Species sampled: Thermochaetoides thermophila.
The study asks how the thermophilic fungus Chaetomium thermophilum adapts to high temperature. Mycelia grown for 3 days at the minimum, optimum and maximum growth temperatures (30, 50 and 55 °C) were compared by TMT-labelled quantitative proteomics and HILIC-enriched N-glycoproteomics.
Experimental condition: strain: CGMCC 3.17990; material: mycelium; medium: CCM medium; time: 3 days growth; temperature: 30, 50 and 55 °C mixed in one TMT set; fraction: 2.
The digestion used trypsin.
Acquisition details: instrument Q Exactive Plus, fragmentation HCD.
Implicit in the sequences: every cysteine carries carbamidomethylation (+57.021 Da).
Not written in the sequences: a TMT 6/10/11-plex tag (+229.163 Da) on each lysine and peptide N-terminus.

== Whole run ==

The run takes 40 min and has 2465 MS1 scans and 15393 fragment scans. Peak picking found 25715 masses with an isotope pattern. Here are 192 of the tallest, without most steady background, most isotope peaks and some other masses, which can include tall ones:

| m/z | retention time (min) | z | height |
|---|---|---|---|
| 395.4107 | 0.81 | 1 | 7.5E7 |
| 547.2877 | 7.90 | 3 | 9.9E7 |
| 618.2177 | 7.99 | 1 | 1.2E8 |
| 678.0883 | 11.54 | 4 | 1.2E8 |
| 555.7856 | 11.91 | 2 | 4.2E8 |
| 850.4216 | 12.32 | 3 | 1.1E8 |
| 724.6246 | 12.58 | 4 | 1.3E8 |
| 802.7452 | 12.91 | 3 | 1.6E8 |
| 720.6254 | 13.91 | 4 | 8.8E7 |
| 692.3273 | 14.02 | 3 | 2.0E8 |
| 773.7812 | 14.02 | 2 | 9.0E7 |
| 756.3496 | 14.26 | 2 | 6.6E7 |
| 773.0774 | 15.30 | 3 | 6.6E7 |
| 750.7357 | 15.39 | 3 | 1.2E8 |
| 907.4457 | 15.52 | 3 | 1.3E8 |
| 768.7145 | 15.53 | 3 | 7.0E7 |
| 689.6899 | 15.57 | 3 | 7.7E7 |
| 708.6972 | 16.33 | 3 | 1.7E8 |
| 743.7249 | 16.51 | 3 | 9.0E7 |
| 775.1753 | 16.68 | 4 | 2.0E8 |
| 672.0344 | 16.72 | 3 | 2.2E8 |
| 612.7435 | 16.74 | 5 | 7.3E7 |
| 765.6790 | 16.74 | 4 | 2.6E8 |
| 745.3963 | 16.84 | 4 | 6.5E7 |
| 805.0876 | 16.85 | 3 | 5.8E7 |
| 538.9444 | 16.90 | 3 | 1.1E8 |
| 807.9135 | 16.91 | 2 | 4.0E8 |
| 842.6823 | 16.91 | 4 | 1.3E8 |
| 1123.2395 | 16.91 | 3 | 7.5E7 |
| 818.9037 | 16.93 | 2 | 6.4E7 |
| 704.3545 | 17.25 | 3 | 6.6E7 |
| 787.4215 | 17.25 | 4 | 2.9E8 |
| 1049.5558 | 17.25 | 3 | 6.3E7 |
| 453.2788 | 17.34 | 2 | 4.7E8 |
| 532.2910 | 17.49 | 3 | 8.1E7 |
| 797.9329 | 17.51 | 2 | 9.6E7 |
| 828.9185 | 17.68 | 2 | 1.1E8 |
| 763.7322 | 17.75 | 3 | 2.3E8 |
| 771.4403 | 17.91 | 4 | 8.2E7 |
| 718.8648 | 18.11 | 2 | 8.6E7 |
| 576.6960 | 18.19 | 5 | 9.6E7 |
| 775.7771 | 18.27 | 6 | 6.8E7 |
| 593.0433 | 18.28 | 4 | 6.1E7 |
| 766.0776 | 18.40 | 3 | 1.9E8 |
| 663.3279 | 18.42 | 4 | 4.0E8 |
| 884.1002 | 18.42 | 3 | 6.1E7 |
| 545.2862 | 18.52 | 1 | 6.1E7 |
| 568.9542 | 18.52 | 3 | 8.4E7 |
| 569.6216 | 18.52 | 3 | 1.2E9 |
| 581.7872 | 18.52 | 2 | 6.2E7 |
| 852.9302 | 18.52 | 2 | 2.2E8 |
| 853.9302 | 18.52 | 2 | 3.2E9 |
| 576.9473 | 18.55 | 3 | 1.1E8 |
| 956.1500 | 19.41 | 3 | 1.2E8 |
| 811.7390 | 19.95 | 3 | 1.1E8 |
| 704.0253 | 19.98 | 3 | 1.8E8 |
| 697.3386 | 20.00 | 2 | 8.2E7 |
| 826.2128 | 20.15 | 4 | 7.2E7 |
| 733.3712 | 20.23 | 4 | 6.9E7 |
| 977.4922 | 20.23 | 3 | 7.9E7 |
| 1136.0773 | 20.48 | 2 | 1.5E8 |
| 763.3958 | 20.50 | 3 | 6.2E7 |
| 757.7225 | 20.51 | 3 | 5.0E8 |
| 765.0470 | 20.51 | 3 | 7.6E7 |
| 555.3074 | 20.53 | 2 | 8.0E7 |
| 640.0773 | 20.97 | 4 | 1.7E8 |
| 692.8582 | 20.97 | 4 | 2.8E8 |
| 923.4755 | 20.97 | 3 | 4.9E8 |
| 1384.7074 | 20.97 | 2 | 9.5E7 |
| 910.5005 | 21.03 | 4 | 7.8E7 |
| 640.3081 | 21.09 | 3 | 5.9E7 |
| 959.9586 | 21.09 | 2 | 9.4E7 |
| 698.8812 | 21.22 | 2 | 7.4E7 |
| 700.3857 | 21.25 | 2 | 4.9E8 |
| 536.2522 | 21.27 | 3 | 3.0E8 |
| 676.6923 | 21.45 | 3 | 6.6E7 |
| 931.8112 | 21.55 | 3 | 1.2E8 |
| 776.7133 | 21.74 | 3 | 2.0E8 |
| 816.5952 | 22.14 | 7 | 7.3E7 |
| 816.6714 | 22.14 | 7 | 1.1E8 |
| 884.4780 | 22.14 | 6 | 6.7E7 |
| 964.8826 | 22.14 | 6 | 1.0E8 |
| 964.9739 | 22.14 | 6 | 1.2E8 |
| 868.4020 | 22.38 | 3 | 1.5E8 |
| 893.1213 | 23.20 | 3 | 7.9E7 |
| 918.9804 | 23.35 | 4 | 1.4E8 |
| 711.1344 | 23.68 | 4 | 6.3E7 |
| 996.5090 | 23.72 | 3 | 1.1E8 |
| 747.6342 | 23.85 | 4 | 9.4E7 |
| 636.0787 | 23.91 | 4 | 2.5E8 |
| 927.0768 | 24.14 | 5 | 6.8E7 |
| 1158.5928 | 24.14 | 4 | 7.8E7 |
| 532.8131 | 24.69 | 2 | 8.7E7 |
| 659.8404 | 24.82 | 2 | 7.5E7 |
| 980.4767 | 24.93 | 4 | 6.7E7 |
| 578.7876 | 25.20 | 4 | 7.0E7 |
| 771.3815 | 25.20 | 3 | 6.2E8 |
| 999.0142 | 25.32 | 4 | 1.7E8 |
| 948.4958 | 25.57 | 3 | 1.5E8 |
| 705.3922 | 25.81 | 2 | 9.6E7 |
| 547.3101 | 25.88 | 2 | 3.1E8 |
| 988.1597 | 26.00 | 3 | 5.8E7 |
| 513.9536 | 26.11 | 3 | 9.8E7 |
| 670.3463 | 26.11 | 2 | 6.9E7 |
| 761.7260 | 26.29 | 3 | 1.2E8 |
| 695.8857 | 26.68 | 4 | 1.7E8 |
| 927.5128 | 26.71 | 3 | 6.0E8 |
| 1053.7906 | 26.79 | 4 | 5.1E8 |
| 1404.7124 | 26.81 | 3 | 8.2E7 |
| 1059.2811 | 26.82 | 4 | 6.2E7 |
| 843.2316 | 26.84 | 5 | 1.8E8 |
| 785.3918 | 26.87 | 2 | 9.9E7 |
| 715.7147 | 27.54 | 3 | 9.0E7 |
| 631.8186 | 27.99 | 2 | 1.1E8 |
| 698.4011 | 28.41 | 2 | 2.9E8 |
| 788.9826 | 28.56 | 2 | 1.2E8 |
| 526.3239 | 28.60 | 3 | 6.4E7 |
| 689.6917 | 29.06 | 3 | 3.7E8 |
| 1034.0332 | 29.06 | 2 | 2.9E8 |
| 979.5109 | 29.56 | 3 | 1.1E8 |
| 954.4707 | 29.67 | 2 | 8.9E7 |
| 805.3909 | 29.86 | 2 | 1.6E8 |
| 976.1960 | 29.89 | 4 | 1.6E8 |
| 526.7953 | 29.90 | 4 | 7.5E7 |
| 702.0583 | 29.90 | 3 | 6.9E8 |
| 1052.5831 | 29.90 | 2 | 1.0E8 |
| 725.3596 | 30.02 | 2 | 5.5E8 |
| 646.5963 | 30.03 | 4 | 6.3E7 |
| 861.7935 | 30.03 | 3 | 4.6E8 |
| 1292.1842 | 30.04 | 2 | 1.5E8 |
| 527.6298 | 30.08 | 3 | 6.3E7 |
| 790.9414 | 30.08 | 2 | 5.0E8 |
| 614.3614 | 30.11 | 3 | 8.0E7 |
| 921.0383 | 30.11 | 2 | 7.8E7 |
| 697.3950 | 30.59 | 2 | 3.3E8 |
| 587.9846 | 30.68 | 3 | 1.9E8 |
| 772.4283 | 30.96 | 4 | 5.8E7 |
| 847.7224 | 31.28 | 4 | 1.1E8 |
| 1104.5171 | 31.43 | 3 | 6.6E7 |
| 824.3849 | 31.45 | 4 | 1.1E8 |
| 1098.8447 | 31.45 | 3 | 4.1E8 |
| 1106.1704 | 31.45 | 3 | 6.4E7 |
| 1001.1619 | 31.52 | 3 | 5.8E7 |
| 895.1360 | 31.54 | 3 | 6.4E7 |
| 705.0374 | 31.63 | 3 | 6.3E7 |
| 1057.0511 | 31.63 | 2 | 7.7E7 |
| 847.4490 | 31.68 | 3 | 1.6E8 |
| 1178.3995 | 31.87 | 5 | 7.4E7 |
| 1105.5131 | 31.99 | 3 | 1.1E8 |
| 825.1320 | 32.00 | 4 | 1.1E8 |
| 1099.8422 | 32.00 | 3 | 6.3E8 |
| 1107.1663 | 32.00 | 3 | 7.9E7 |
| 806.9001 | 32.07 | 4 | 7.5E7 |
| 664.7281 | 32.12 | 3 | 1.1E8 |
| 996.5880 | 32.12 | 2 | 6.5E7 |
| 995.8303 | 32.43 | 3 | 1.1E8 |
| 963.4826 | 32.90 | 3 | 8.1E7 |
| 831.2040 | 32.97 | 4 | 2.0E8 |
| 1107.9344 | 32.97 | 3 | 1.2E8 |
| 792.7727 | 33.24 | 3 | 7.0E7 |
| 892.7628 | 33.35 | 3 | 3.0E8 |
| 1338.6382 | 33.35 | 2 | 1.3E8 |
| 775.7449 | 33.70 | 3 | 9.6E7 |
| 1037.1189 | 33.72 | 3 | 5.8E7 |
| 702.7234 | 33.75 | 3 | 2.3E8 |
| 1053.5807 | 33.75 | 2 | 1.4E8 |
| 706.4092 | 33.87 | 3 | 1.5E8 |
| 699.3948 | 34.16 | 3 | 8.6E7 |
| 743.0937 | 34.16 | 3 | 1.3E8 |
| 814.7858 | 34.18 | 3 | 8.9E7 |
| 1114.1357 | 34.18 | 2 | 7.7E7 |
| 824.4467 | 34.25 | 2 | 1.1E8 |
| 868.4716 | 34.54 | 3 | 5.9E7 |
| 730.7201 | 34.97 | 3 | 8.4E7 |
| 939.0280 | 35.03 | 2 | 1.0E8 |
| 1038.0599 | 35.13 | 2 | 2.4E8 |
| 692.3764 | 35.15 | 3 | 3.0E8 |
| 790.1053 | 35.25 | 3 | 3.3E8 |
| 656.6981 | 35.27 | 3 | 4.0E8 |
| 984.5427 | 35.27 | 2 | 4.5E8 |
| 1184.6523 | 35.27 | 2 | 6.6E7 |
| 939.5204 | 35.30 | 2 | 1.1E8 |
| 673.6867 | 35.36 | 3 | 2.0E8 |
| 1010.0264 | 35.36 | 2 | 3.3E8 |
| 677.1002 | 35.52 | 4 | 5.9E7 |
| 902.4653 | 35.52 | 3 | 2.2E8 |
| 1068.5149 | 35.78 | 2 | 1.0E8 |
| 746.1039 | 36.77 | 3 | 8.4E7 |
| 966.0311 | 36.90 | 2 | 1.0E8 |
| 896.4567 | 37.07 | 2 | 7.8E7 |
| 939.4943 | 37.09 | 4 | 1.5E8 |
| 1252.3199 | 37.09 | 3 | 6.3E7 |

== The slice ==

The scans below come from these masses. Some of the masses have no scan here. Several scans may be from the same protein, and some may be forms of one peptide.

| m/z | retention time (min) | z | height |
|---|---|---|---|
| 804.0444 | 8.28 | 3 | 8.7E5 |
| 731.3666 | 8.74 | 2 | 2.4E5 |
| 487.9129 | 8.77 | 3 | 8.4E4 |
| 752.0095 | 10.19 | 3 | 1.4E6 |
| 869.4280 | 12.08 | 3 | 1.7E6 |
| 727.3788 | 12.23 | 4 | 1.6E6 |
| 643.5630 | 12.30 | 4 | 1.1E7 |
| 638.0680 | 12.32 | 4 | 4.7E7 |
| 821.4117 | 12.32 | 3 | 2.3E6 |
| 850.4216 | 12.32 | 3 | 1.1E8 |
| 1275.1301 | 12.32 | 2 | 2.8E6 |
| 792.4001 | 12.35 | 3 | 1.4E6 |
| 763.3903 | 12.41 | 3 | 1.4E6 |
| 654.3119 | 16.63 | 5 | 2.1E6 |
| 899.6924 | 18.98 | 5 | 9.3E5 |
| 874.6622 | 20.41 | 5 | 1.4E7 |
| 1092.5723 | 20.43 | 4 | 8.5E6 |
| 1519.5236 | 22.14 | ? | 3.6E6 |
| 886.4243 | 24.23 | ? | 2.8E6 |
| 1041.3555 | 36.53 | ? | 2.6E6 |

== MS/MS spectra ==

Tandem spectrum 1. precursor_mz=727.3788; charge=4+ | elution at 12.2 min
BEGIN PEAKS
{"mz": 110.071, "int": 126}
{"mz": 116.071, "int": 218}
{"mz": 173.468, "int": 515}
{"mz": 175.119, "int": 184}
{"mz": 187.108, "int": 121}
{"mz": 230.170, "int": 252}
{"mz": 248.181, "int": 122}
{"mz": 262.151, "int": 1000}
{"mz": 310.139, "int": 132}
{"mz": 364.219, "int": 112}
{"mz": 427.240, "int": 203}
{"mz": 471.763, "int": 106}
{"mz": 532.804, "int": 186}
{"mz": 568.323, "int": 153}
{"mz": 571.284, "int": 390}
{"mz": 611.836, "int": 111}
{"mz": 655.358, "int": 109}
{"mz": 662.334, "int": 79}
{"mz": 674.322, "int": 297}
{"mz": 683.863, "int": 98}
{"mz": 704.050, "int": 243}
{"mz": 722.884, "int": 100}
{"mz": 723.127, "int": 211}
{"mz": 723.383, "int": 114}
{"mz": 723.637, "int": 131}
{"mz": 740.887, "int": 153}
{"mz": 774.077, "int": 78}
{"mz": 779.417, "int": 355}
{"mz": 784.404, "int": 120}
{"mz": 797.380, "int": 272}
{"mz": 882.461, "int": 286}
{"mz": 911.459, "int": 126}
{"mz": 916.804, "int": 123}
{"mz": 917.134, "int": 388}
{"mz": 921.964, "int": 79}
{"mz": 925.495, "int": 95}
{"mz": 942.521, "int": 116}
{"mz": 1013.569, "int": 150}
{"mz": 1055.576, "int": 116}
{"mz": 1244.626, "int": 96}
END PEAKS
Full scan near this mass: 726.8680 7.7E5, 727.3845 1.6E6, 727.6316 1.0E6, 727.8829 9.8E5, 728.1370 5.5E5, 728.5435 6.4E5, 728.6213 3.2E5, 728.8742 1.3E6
Leading candidate: KSSSSEASSGNSQGKPEPPDSR
ID confidence: high
Marked peaks: 175.119 = y1 | 262.151 = y2 | 571.284 = y5 | 797.380 = y7 | 921.964 = y16++ | 532.804 = b6++ | 568.323 = b7++ | 611.836 = b8++ | 655.358 = b9++ | 683.863 = b10++ | 740.887 = b11++ | 784.404 = b12++ | 1055.576 = b15++ | 704.050 = b15+++ | 779.417 = b17+++ | 882.461 = b20+++ | 722.884 = prec-H2O++++ | 723.127 = prec-NH3++++ | 310.139 = internal PPD | 230.170 = whole tag | 723.383 = prec-NH3++++ isotope | 723.637 = prec-NH3++++ 2nd isotope

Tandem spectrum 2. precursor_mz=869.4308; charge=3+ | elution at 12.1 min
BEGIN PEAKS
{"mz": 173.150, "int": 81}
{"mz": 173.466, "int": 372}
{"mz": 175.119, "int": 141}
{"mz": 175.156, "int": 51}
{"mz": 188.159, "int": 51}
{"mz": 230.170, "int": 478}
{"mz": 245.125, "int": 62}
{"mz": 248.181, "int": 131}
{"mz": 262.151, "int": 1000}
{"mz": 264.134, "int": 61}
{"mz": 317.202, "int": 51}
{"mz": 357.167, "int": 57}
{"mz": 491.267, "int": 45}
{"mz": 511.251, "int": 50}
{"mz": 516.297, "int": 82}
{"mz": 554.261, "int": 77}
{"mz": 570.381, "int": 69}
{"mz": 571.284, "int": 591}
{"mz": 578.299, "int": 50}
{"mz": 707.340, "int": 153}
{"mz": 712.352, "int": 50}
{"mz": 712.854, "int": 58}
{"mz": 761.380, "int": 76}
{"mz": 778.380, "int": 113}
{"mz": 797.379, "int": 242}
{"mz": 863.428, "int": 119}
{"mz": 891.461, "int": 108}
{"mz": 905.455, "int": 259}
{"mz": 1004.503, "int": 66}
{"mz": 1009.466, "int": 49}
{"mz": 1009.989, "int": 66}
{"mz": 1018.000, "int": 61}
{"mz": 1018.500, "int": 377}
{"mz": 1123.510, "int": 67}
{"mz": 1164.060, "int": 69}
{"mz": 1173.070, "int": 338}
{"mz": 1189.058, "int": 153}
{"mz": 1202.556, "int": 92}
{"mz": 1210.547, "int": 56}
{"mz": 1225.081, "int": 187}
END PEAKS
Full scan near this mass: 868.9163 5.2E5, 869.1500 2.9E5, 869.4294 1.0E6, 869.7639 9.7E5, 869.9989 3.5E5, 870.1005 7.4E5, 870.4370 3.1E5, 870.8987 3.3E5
Leading candidate: unidentified

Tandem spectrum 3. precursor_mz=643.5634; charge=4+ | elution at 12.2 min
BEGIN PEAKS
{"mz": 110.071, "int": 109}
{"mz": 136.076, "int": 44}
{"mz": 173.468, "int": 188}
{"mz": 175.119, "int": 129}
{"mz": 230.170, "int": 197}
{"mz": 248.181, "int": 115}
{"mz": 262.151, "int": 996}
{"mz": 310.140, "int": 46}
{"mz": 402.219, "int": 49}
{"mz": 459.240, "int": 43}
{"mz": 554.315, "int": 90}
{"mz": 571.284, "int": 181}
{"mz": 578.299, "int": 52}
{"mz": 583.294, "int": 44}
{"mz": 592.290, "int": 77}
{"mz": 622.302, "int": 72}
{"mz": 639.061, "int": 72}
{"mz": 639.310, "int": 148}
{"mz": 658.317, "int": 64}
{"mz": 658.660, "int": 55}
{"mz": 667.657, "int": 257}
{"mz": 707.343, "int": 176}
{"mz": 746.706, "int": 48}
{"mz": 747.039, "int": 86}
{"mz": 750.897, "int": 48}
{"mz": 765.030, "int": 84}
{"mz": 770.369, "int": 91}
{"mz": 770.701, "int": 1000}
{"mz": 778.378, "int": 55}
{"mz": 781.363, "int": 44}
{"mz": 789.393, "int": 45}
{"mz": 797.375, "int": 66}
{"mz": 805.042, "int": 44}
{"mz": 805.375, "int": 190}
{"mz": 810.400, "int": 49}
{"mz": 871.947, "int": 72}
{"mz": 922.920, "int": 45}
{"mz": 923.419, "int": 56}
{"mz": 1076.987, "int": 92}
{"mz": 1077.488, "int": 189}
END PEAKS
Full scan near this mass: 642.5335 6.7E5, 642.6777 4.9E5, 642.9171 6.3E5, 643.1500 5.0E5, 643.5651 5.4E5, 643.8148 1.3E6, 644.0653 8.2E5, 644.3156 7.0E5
Leading candidate: SSSSEASSGNSQGKPEPPDSR and a sodium ion in place of a proton (+21.982 Da), position not fixed by the fragments
ID confidence: low
Marked peaks: 175.119 = y1 | 262.151 = y2 | 571.284 = y5 | 810.400 = y13++ | 622.302 = y16+++ | 578.299 = b4 | 707.343 = b5 | 778.378 = b6 | 639.061 = prec-H2O++++ | 639.310 = prec-NH3++++ | 310.140 = internal PPD | 230.170 = whole tag

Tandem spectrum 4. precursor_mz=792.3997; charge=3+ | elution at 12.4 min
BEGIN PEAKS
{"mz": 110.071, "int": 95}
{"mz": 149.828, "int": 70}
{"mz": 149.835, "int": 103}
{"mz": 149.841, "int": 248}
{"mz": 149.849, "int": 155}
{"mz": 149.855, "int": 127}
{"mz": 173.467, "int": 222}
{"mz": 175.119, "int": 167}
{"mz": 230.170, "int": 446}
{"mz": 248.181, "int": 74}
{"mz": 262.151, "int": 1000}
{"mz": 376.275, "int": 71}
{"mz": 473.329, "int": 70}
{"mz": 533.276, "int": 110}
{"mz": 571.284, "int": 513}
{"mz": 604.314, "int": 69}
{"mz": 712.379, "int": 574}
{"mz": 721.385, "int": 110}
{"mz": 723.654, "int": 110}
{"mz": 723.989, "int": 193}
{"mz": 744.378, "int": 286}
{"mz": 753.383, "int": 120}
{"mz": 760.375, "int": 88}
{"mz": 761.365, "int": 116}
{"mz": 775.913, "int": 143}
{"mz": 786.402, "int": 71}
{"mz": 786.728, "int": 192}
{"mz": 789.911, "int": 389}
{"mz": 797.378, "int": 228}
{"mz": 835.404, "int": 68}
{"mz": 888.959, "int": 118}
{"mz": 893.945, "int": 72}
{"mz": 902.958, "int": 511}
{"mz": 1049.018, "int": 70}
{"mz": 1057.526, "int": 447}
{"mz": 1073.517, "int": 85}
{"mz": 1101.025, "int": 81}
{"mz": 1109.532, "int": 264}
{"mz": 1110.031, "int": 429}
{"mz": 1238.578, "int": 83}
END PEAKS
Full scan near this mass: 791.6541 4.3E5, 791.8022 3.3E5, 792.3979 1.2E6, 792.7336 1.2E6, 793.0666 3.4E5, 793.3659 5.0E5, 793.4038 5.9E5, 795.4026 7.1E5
Compared with scan 1, the neutral mass is about 531.31 Da lighter. The peaks in common include scan 1's y1, y2, y5 and y7. Moved by the same mass, divided by the ion's charge: that scan's b15++ to 789.911 (b12++ here).
Leading candidate: SSEASSGNSQGKPEPPDSR
ID confidence: fairly high
Marked peaks: 175.119 = y1 | 262.151 = y2 | 571.284 = y5 | 797.378 = y7 | 533.276 = b3 | 604.314 = b4 | 835.404 = b7 | 789.911 = b12++ | 902.958 = b14++ | 1057.526 = b17++ | 760.375 = b6-H2O | 893.945 = b14-H2O++ | 1049.018 = b17-NH3++ | 786.402 = prec-H2O+++ | 786.728 = prec-NH3+++ | 230.170 = whole tag

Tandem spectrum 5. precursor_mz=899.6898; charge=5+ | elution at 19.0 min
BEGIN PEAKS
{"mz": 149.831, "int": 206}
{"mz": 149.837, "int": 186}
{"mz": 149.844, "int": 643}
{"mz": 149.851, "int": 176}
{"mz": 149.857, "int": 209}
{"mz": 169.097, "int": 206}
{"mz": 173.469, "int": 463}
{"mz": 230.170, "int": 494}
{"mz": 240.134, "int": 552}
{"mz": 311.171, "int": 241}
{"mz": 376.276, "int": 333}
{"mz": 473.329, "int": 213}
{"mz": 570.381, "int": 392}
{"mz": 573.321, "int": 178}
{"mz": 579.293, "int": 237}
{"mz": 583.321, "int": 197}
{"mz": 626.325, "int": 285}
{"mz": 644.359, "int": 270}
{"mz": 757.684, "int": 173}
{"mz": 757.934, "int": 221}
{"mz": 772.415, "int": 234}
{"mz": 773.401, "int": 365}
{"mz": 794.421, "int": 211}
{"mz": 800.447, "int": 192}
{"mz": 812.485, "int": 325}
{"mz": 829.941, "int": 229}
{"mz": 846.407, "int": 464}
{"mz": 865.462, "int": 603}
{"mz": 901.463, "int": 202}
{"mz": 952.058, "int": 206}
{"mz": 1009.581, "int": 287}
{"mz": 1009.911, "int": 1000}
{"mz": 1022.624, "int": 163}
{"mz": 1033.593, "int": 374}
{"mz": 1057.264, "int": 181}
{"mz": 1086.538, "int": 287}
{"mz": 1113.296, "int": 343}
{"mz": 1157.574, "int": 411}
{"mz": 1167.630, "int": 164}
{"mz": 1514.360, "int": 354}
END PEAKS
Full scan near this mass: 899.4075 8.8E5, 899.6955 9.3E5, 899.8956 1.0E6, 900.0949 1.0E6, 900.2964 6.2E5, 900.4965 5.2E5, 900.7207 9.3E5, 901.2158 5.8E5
Leading candidate: SQQAQ(+0.98)QGQAPAAAPQAEAAAEKPKEEKAEEQK
ID confidence: low
Close rivals: SQQAQQ(+0.98)GQAPAAAPQAEAAAEKPKEEKAEEQK (very low)
Positional isomers that this scan does not fully resolve.
Marked peaks, assuming the first: 376.276 = y1 | 952.058 = y10++ | 1514.360 = y19++ | 1009.911 = y19+++ | 1033.593 = y20+++ | 1057.264 = y21+++ | 1113.296 = y23+++ | 573.321 = b3 | 644.359 = b4 | 773.401 = b5 | 901.463 = b6 | 1086.538 = b8 | 1157.574 = b9 | 240.134 = internal APA | 311.171 = internal APAA | 230.170 = whole tag

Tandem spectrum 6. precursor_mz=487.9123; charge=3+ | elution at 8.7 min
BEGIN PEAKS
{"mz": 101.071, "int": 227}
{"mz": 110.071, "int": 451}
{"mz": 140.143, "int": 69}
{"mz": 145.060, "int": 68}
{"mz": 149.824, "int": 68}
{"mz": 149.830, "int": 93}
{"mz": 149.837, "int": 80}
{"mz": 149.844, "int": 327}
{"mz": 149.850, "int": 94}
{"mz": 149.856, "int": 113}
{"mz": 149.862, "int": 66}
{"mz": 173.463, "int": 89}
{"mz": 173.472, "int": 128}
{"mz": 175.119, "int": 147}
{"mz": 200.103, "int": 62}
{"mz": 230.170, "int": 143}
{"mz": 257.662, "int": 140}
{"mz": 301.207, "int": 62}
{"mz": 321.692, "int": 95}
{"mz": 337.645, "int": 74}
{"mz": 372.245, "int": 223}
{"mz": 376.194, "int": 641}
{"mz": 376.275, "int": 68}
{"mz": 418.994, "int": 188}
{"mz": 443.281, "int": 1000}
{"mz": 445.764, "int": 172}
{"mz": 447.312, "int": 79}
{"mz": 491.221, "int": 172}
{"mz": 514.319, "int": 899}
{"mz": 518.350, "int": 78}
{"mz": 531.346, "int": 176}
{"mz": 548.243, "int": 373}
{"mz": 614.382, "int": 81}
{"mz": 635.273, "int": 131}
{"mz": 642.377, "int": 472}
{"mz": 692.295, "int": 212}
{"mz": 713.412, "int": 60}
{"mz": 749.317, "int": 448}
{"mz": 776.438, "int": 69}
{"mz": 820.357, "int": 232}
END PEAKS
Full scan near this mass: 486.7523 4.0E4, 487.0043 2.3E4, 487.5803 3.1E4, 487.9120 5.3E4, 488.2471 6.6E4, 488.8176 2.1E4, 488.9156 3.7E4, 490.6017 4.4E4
Leading candidate: AAAAQAGGSGN(+0.98)GSGR
ID confidence: high
Marked peaks: 175.119 = y1 | 376.194 = y4 | 491.221 = y5 | 548.243 = y6 | 635.273 = y7 | 692.295 = y8 | 749.317 = y9 | 820.357 = y10 | 301.207 = b1 | 372.245 = b2 | 443.281 = b3 | 514.319 = b4 | 642.377 = b5 | 713.412 = b6 | 337.645 = y8-H2O++ | 614.382 = a5 | 145.060 = internal GS | 200.103 = internal AQ | 101.071 = Imm-Q | 230.170 = whole tag

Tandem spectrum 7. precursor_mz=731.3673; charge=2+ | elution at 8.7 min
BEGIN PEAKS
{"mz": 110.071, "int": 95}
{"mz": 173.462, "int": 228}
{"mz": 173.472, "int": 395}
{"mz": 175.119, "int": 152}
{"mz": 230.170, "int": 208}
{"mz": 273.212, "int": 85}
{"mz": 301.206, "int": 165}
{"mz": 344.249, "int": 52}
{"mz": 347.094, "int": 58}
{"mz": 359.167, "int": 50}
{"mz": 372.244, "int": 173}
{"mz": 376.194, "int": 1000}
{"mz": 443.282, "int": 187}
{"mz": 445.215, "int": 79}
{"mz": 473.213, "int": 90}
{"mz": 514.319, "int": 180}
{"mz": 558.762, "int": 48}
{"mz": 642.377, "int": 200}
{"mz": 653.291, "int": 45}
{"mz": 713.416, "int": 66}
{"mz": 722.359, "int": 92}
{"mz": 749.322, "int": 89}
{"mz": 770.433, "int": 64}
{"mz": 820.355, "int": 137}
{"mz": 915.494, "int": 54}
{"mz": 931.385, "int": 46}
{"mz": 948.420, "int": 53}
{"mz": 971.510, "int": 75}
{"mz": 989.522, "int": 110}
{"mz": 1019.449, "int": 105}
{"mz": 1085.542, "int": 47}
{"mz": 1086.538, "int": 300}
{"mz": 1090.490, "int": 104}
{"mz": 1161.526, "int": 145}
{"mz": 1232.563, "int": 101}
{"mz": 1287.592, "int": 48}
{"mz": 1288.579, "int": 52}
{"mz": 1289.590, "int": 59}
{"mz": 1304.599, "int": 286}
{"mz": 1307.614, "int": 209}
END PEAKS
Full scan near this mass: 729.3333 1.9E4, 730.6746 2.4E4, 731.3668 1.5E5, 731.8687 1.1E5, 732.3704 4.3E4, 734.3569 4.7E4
The same neutral mass as scan 6, at another charge and at about the same time. The peaks in common include scan 6's b3, b4, b5, b6, y1, y4, y9 and y10.
Leading candidate: AAAAQAGGSGN(+0.98)GSGR
ID confidence: high
Marked peaks: 175.119 = y1 | 376.194 = y4 | 749.322 = y9 | 820.355 = y10 | 948.420 = y11 | 1019.449 = y12 | 1090.490 = y13 | 1161.526 = y14 | 301.206 = b1 | 372.244 = b2 | 443.282 = b3 | 514.319 = b4 | 642.377 = b5 | 713.416 = b6 | 770.433 = b7 | 971.510 = b10 | 1086.538 = b11 | 359.167 = y4-NH3 | 473.213 = y5-H2O | 931.385 = y11-NH3 | 273.212 = a1 | 344.249 = a2 | 722.359 = prec-H2O++ | 230.170 = whole tag

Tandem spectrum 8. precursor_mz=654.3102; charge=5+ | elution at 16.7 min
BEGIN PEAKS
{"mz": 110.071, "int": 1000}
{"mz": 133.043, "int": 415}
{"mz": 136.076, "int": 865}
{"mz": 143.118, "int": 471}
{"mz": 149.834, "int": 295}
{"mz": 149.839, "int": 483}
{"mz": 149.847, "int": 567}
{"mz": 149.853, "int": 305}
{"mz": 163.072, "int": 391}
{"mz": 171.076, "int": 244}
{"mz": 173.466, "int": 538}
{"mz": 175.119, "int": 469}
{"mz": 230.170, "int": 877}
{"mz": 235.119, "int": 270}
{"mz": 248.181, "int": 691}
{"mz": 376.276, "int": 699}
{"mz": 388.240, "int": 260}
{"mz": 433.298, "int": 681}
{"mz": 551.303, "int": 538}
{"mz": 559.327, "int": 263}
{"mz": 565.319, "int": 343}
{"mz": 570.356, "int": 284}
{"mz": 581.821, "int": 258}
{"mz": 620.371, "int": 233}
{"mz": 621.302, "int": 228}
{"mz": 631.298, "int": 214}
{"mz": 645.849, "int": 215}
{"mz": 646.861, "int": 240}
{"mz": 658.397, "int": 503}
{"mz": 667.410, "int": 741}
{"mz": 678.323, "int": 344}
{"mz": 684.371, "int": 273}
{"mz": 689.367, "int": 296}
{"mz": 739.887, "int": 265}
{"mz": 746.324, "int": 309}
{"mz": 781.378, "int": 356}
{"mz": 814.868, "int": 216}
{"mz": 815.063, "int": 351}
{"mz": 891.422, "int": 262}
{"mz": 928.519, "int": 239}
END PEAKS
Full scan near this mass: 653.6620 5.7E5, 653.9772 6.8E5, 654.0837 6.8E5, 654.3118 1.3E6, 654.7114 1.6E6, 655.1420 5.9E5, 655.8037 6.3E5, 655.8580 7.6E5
Leading candidate: GM(+15.99)HIHTFGDNTN(+0.98)GCTSAGPHFNPHGK isolated at M+1
ID confidence: fairly high
Marked peaks: 376.276 = y1 | 433.298 = y2 | 570.356 = y3 | 667.410 = y4 | 928.519 = y6 | 581.821 = y8++ | 645.849 = y10++ | 689.367 = y11++ | 739.887 = y12++ | 684.371 = b4 | 621.302 = b9++ | 678.323 = b10++ | 814.868 = b13++ | 620.371 = b4-CH4SO | 110.071 = Imm-H | 133.043 = Imm-C(cam) | 230.170 = whole tag

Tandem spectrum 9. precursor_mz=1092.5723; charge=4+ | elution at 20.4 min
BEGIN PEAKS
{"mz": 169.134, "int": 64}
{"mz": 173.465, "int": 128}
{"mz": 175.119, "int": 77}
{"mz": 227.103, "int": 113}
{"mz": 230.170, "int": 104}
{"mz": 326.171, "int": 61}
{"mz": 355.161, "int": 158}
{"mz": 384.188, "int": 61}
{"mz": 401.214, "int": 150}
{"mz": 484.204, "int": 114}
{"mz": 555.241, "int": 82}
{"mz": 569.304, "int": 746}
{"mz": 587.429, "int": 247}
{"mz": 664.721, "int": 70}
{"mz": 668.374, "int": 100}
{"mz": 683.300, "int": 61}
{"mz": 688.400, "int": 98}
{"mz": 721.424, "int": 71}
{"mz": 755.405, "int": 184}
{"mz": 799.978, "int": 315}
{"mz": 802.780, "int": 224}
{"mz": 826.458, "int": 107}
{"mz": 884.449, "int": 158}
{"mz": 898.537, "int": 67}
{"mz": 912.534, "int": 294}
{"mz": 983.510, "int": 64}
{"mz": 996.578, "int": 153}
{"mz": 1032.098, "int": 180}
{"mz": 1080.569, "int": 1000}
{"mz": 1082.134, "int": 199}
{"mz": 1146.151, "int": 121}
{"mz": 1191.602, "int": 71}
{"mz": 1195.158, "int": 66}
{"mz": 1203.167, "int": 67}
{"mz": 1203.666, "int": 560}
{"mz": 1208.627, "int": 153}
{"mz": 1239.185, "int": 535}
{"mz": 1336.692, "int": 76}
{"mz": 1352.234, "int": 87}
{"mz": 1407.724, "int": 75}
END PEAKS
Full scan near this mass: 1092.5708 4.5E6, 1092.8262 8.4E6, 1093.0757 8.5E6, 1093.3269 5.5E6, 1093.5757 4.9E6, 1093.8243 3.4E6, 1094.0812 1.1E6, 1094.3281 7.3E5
Leading candidate: KPEEANNKPQPAAVEDAPEQEAQQPVESVPAPER
ID confidence: high
Marked peaks: 175.119 = y1 | 401.214 = y3 | 569.304 = y5 | 668.374 = y6 | 755.405 = y7 | 884.449 = y8 | 983.510 = y9 | 1080.569 = y10 | 1208.627 = y11 | 1336.692 = y12 | 1407.724 = y13 | 587.429 = b1 | 799.978 = b8++ | 912.534 = b10++ | 996.578 = b12++ | 664.721 = b12+++ | 1032.098 = b13++ | 688.400 = b13+++ | 721.424 = b14+++ | 1146.151 = b15++ | 1203.666 = b16++ | 802.780 = b16+++ | 1239.185 = b17++ | 826.458 = b17+++ | 1352.234 = b19++ | 384.188 = y3-NH3 | 1191.602 = y11-NH3 | 1195.158 = b16-NH3++ | 227.103 = internal PE | 326.171 = internal PVE | 355.161 = internal PEQ | 484.204 = internal PEQE | 555.241 = internal PEQEA | 683.300 = internal PEQEAQ | 230.170 = whole tag

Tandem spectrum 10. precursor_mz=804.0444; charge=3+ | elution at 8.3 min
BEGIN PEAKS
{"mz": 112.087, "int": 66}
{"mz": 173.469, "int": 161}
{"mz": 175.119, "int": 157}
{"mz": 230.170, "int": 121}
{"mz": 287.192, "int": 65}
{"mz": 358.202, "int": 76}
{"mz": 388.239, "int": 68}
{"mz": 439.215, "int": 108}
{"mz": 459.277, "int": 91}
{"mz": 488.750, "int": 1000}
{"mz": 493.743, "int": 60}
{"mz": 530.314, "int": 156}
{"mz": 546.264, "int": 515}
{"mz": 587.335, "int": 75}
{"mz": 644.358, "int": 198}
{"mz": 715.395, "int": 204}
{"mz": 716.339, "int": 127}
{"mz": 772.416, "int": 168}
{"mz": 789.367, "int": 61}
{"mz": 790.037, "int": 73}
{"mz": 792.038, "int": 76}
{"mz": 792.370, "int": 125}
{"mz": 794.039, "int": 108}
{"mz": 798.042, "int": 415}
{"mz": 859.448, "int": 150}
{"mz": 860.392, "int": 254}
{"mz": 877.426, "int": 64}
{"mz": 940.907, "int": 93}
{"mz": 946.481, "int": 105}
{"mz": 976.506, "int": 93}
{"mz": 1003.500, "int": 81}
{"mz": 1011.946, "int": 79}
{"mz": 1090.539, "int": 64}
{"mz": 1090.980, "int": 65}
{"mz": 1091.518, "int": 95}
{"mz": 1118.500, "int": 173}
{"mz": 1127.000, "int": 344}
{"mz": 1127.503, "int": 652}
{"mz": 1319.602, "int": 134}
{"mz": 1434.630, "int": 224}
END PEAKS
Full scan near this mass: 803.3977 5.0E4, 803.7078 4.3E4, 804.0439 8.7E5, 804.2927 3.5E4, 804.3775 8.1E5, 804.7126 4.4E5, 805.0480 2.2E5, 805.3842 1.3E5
Leading candidate: GTAAGGAGSSGSGGDDVGSGGSSGGRR
ID confidence: high
Marked peaks: 175.119 = y1 | 877.426 = y10 | 439.215 = y10++ | 488.750 = y11++ | 1091.518 = y12 | 546.264 = y12++ | 940.907 = y23++ | 1011.946 = y25++ | 287.192 = b1 | 388.239 = b2 | 459.277 = b3 | 530.314 = b4 | 587.335 = b5 | 644.358 = b6 | 715.395 = b7 | 772.416 = b8 | 859.448 = b9 | 946.481 = b10 | 1003.500 = b11 | 1090.539 = b12 | 1319.602 = b15 | 1434.630 = b16 | 1118.500 = b26++ | 716.339 = y8-NH3 | 860.392 = y10-NH3 | 798.042 = prec-H2O+++ | 112.087 = Imm-R-NH3 | 230.170 = whole tag

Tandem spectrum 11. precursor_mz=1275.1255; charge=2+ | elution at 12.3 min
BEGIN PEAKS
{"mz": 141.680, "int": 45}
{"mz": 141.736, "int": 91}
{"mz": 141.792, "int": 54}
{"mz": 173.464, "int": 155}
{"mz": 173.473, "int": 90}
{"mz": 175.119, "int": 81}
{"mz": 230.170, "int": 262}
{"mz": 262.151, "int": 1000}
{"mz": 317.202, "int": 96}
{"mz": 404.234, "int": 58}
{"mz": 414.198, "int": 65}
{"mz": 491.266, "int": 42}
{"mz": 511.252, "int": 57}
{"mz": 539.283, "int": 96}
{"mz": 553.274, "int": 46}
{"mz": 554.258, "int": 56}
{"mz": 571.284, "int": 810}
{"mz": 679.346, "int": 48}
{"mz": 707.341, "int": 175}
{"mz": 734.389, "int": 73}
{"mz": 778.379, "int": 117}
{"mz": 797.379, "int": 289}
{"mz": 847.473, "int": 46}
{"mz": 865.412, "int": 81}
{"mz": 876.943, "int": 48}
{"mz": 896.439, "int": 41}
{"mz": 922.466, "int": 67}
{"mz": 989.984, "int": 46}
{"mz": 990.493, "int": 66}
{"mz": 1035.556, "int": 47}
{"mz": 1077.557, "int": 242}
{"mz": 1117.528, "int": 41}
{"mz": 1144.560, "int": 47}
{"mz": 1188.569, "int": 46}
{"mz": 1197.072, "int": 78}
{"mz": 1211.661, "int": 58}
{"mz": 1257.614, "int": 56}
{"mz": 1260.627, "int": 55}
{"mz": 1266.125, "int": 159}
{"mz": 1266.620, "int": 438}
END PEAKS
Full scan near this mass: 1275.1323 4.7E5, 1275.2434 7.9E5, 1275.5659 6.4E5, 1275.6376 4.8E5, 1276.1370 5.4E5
Relative to scan 4, the neutral mass is about 174.06 Da heavier. Shared peaks include scan 4's y1, y2, y5 and y7. Shifted by that mass, divided by the ion's charge: that scan's b3 to 707.341 (b5 here), b4 to 778.379 (b6 here), b12++ to 876.943 (b14++ here), b14++ to 989.984 (b16++ here), b17++ to 1144.560 (b19++ here).
Leading candidate: SSSSEASSGNSQGKPEPPDSR
ID confidence: high
Marked peaks: 175.119 = y1 | 262.151 = y2 | 571.284 = y5 | 797.379 = y7 | 1211.661 = y9 | 317.202 = b1 | 404.234 = b2 | 491.266 = b3 | 707.341 = b5 | 778.379 = b6 | 865.412 = b7 | 876.943 = b14++ | 989.984 = b16++ | 1144.560 = b19++ | 553.274 = y5-H2O | 554.258 = y5-NH3 | 679.346 = a5 | 1266.125 = prec-H2O++ | 1266.620 = prec-NH3++ | 230.170 = whole tag | 990.493 = b16++ isotope

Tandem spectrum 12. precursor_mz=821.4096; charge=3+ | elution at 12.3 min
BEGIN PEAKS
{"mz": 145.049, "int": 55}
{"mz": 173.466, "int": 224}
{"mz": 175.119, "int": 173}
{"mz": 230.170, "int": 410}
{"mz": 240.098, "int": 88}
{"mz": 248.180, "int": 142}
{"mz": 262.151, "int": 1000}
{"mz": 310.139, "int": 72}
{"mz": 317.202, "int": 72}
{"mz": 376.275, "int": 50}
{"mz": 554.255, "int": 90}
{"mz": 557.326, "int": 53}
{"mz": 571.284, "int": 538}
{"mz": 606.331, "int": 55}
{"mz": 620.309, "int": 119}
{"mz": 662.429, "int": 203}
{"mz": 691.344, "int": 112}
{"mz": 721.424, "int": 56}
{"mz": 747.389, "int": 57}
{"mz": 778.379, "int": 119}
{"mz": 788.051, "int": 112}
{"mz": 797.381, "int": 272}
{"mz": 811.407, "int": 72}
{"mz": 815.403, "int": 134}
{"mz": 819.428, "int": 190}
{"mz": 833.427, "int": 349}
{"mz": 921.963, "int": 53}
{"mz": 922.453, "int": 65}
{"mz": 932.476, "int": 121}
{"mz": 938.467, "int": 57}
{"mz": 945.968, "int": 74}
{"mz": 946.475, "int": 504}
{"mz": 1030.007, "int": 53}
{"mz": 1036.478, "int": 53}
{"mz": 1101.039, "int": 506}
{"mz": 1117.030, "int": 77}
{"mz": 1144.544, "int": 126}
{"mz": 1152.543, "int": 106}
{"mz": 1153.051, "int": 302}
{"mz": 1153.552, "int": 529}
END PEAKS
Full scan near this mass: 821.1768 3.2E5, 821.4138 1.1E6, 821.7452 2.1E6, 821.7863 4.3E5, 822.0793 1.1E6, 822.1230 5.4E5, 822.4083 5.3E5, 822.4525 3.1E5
Against scan 11, the neutral mass is about 87.03 Da lighter. The two peak together, so the shorter may have broken off the longer in the ion source. Shared peaks include scan 11's b1, y1, y2, y5 and y7. Shifted by that mass, divided by the ion's charge: scan 11's b5 to 620.309 (b4 here), b6 to 691.344 (b5 here), b7 to 778.379 (b6 here), b14++ to 833.427 (b13++ here), b16++ to 946.475 (b15++ here).
Leading candidate: SSSEASSGNSQGKPEPPDSR
ID confidence: high
Marked peaks: 175.119 = y1 | 262.151 = y2 | 571.284 = y5 | 797.381 = y7 | 606.331 = y9++ | 921.963 = y16++ | 1030.007 = y18++ | 317.202 = b1 | 620.309 = b4 | 691.344 = b5 | 778.379 = b6 | 1036.478 = b9 | 833.427 = b13++ | 946.475 = b15++ | 1101.039 = b18++ | 554.255 = y5-NH3 | 815.403 = prec-H2O+++ | 310.139 = internal PPD | 230.170 = whole tag

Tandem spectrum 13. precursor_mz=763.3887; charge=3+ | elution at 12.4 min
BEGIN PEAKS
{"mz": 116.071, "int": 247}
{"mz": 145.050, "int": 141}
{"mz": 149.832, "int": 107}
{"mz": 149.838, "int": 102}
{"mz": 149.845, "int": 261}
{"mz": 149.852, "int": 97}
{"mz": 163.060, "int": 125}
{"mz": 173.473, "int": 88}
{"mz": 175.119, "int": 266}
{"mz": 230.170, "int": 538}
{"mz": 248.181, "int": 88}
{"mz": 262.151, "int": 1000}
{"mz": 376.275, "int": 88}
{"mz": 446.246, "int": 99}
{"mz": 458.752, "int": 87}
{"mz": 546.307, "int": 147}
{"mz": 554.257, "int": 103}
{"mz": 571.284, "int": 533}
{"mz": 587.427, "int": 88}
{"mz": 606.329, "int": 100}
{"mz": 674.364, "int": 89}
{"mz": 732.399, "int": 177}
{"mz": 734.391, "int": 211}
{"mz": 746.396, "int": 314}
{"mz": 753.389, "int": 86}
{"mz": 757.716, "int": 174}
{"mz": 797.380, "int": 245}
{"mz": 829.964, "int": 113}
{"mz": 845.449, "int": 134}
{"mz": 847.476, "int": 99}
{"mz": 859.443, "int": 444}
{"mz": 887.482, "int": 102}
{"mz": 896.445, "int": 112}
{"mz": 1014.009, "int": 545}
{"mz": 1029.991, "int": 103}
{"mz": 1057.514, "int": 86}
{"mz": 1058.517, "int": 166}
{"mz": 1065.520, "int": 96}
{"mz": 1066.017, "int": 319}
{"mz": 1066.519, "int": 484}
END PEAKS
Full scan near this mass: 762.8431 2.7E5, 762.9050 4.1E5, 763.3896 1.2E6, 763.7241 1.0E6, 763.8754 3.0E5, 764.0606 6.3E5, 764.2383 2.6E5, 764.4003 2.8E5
Against scan 4, the neutral mass is about 87.03 Da lighter. The peaks in common include that scan's y1, y2, y5 and y7. Shifted by that mass, divided by the ion's charge: that scan's b3 to 446.246 (b2 here), b12++ to 746.396 (b11++ here), b14++ to 859.443 (b13++ here), b17++ to 1014.009 (b16++ here).
Leading candidate: SEASSGNSQGKPEPPDSR
ID confidence: fairly high
Marked peaks: 175.119 = y1 | 262.151 = y2 | 571.284 = y5 | 797.380 = y7 | 606.329 = y9++ | 446.246 = b2 | 746.396 = b11++ | 859.443 = b13++ | 1014.009 = b16++ | 1057.514 = b17++ | 554.257 = y5-NH3 | 757.716 = prec-NH3+++ | 230.170 = whole tag

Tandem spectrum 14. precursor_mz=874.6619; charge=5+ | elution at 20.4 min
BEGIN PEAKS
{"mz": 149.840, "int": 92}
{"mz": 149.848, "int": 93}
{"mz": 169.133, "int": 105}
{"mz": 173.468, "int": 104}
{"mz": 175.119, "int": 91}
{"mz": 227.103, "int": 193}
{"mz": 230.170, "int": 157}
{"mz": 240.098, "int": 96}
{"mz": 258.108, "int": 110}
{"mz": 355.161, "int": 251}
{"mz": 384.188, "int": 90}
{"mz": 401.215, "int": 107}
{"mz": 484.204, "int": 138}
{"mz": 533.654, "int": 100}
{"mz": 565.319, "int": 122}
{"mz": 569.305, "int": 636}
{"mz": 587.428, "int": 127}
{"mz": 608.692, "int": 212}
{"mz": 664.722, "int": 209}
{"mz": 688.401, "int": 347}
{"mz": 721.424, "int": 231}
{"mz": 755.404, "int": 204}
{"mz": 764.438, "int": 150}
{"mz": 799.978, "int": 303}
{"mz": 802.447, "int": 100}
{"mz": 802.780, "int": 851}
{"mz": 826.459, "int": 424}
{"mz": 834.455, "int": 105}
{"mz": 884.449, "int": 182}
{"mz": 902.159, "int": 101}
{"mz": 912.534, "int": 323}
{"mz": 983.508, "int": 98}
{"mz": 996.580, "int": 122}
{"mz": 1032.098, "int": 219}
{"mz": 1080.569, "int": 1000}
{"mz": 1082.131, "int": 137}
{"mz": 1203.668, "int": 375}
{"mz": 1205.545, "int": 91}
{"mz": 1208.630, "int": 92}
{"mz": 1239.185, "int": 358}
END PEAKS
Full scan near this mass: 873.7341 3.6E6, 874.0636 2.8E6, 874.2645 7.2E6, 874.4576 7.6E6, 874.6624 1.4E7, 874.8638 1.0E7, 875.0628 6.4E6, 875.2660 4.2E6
Leading candidate: KPEEANNKPQPAAVEDAPEQEAQQPVESVPAPER isolated at M+2
ID confidence: fairly high
Marked peaks: 175.119 = y1 | 401.215 = y3 | 569.305 = y5 | 755.404 = y7 | 884.449 = y8 | 983.508 = y9 | 1080.569 = y10 | 1208.630 = y11 | 587.428 = b1 | 799.978 = b8++ | 533.654 = b8+++ | 912.534 = b10++ | 608.692 = b10+++ | 996.580 = b12++ | 664.722 = b12+++ | 1032.098 = b13++ | 688.401 = b13+++ | 721.424 = b14+++ | 764.438 = b15+++ | 1203.668 = b16++ | 802.780 = b16+++ | 1239.185 = b17++ | 826.459 = b17+++ | 384.188 = y3-NH3 | 227.103 = internal PE | 240.098 = internal EQ-H2O | 258.108 = internal EQ | 355.161 = internal PEQ | 484.204 = internal PEQE | 230.170 = whole tag

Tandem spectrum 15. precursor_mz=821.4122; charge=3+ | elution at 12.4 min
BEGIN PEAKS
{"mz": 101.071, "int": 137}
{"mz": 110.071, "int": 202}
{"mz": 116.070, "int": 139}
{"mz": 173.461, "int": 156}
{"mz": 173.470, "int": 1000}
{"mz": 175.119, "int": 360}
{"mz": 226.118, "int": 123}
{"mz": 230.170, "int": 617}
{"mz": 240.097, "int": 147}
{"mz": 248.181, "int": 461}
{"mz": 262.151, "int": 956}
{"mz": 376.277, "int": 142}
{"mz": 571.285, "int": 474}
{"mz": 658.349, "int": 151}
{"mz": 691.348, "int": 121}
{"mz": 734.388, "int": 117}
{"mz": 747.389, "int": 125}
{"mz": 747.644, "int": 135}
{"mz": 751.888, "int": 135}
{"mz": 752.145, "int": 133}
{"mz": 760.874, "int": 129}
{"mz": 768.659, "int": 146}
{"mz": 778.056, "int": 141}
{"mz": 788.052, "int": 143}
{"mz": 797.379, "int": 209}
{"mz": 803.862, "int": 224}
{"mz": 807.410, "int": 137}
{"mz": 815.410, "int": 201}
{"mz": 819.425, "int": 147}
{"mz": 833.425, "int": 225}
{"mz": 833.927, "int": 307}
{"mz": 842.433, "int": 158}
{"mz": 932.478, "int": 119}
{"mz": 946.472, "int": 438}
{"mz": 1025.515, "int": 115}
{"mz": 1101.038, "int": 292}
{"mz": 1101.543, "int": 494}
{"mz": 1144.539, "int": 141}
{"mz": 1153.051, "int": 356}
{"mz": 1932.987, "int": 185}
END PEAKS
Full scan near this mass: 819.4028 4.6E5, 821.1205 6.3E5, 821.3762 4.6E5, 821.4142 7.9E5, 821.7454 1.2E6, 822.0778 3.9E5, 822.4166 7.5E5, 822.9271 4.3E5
Same precursor as scan 12 and at about the same time. Shared peaks include that scan's b5, b13++, b15++, b18++, y1, y2, y5 and y7.
Leading candidate: SSSEASSGNSQGKPEPPDSR
ID confidence: fairly high
Marked peaks: 175.119 = y1 | 262.151 = y2 | 571.285 = y5 | 797.379 = y7 | 691.348 = b5 | 833.425 = b13++ | 946.472 = b15++ | 1101.038 = b18++ | 833.927 = y14-H2O++ | 815.410 = prec-H2O+++ | 101.071 = Imm-Q | 230.170 = whole tag | 1101.543 = b18++ isotope

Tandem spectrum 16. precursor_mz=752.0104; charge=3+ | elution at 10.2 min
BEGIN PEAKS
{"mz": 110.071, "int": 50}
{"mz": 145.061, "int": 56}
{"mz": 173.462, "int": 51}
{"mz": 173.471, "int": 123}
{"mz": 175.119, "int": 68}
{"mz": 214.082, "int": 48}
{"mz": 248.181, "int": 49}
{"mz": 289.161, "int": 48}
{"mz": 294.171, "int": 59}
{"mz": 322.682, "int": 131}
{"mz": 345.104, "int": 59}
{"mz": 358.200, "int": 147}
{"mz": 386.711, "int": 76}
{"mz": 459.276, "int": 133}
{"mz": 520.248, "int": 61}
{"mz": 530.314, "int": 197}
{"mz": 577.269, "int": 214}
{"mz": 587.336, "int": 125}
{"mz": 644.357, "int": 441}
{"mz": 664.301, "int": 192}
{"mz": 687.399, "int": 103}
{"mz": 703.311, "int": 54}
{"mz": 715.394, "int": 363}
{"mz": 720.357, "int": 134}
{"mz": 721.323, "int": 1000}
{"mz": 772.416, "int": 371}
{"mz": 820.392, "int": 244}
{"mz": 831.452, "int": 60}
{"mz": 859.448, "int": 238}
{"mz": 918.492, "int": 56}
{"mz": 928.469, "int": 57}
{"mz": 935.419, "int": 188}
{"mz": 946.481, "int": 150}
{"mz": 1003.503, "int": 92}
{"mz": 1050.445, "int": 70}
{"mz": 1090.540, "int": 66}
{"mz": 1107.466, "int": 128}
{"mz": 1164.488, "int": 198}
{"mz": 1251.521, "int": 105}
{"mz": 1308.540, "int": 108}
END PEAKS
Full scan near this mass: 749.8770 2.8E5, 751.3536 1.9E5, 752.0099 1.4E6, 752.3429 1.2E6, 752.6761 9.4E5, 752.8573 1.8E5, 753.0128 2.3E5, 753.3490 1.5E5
Relative to scan 10, this peptide measures about 156.10 Da lighter. The peaks in common include that scan's b6, b7, b8, b9, b10, b11, b12 and y1. Shifted by that mass: that scan's y10 to 721.323 (y9 here), y12 to 935.419 (y11 here).
Leading candidate: GTAAGGAGSSGSGGDDVGSGGSSGGR
ID confidence: high
Marked peaks: 175.119 = y1 | 289.161 = y3 | 520.248 = y6 | 577.269 = y7 | 664.301 = y8 | 721.323 = y9 | 820.392 = y10 | 935.419 = y11 | 1050.445 = y12 | 1107.466 = y13 | 1164.488 = y14 | 1251.521 = y15 | 1308.540 = y16 | 459.276 = b3 | 530.314 = b4 | 587.336 = b5 | 644.357 = b6 | 715.394 = b7 | 772.416 = b8 | 859.448 = b9 | 946.481 = b10 | 1003.503 = b11 | 1090.540 = b12 | 703.311 = y9-H2O | 928.469 = b10-H2O | 687.399 = a7 | 831.452 = a9 | 145.061 = internal GS | 345.104 = internal GGDD

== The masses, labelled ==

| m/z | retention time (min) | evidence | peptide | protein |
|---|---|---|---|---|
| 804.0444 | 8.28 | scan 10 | GTAAGGAGSSGSGGDDVGSGGSSGGRR | PIM1 |
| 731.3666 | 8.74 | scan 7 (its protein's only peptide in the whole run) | AAAAQAGGSGN(+0.98)GSGR | PH domain-containing protein (G0SFK0) (rests on one peptide) |
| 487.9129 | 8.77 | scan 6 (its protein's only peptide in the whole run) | AAAAQAGGSGN(+0.98)GSGR | PH domain-containing protein (G0SFK0) (rests on one peptide) |
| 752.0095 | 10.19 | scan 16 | GTAAGGAGSSGSGGDDVGSGGSSGGR | PIM1 |
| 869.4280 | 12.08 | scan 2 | not assigned | - |
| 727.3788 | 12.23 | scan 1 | KSSSSEASSGNSQGKPEPPDSR | PIM1 |
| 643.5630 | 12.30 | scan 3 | SSSSEASSGNSQGKPEPPDSR and a sodium ion in place of a proton (+21.982 Da), position not fixed by the fragments (only a guess) | PIM1, if the peptide is right |
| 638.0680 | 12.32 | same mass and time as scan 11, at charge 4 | SSSSEASSGNSQGKPEPPDSR | PIM1 |
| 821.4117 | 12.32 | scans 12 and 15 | SSSEASSGNSQGKPEPPDSR | PIM1 |
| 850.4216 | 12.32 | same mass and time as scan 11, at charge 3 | SSSSEASSGNSQGKPEPPDSR | PIM1 |
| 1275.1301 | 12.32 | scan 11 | SSSSEASSGNSQGKPEPPDSR | PIM1 |
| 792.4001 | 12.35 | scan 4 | SSEASSGNSQGKPEPPDSR | PIM1 |
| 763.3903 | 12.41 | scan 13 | SEASSGNSQGKPEPPDSR | PIM1 |
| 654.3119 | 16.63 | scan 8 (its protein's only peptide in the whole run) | GM(+15.99)HIHTFGDNTN(+0.98)GCTSAGPHFNPHGK isolated at M+1 | Superoxide dismutase [Cu-Zn] (G0S1F8) (rests on one peptide) |
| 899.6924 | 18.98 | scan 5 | SQQAQ(+0.98)QGQAPAAAPQAEAAAEKPKEEKAEEQK (site uncertain) | Polyadenylate-binding protein (G0SAP2) |
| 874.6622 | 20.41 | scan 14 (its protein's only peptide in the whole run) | KPEEANNKPQPAAVEDAPEQEAQQPVESVPAPER isolated at M+2 | Zinc-binding domain-containing protein (G0SE85) (rests on one peptide) |
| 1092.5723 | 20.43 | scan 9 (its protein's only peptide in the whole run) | KPEEANNKPQPAAVEDAPEQEAQQPVESVPAPER | Zinc-binding domain-containing protein (G0SE85) (rests on one peptide) |
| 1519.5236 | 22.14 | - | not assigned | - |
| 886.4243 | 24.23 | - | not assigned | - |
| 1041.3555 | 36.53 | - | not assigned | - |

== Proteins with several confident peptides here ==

- Scans 1, 4, 10, 11, 12, 13, 15 and 16: 7 peptides of Lon protease homolog, mitochondrial (PIM1, G0S8D7, Chaetomium thermophilum). These scans cover residues 114-162 of its 1143 residues. Scan 3 may belong here too.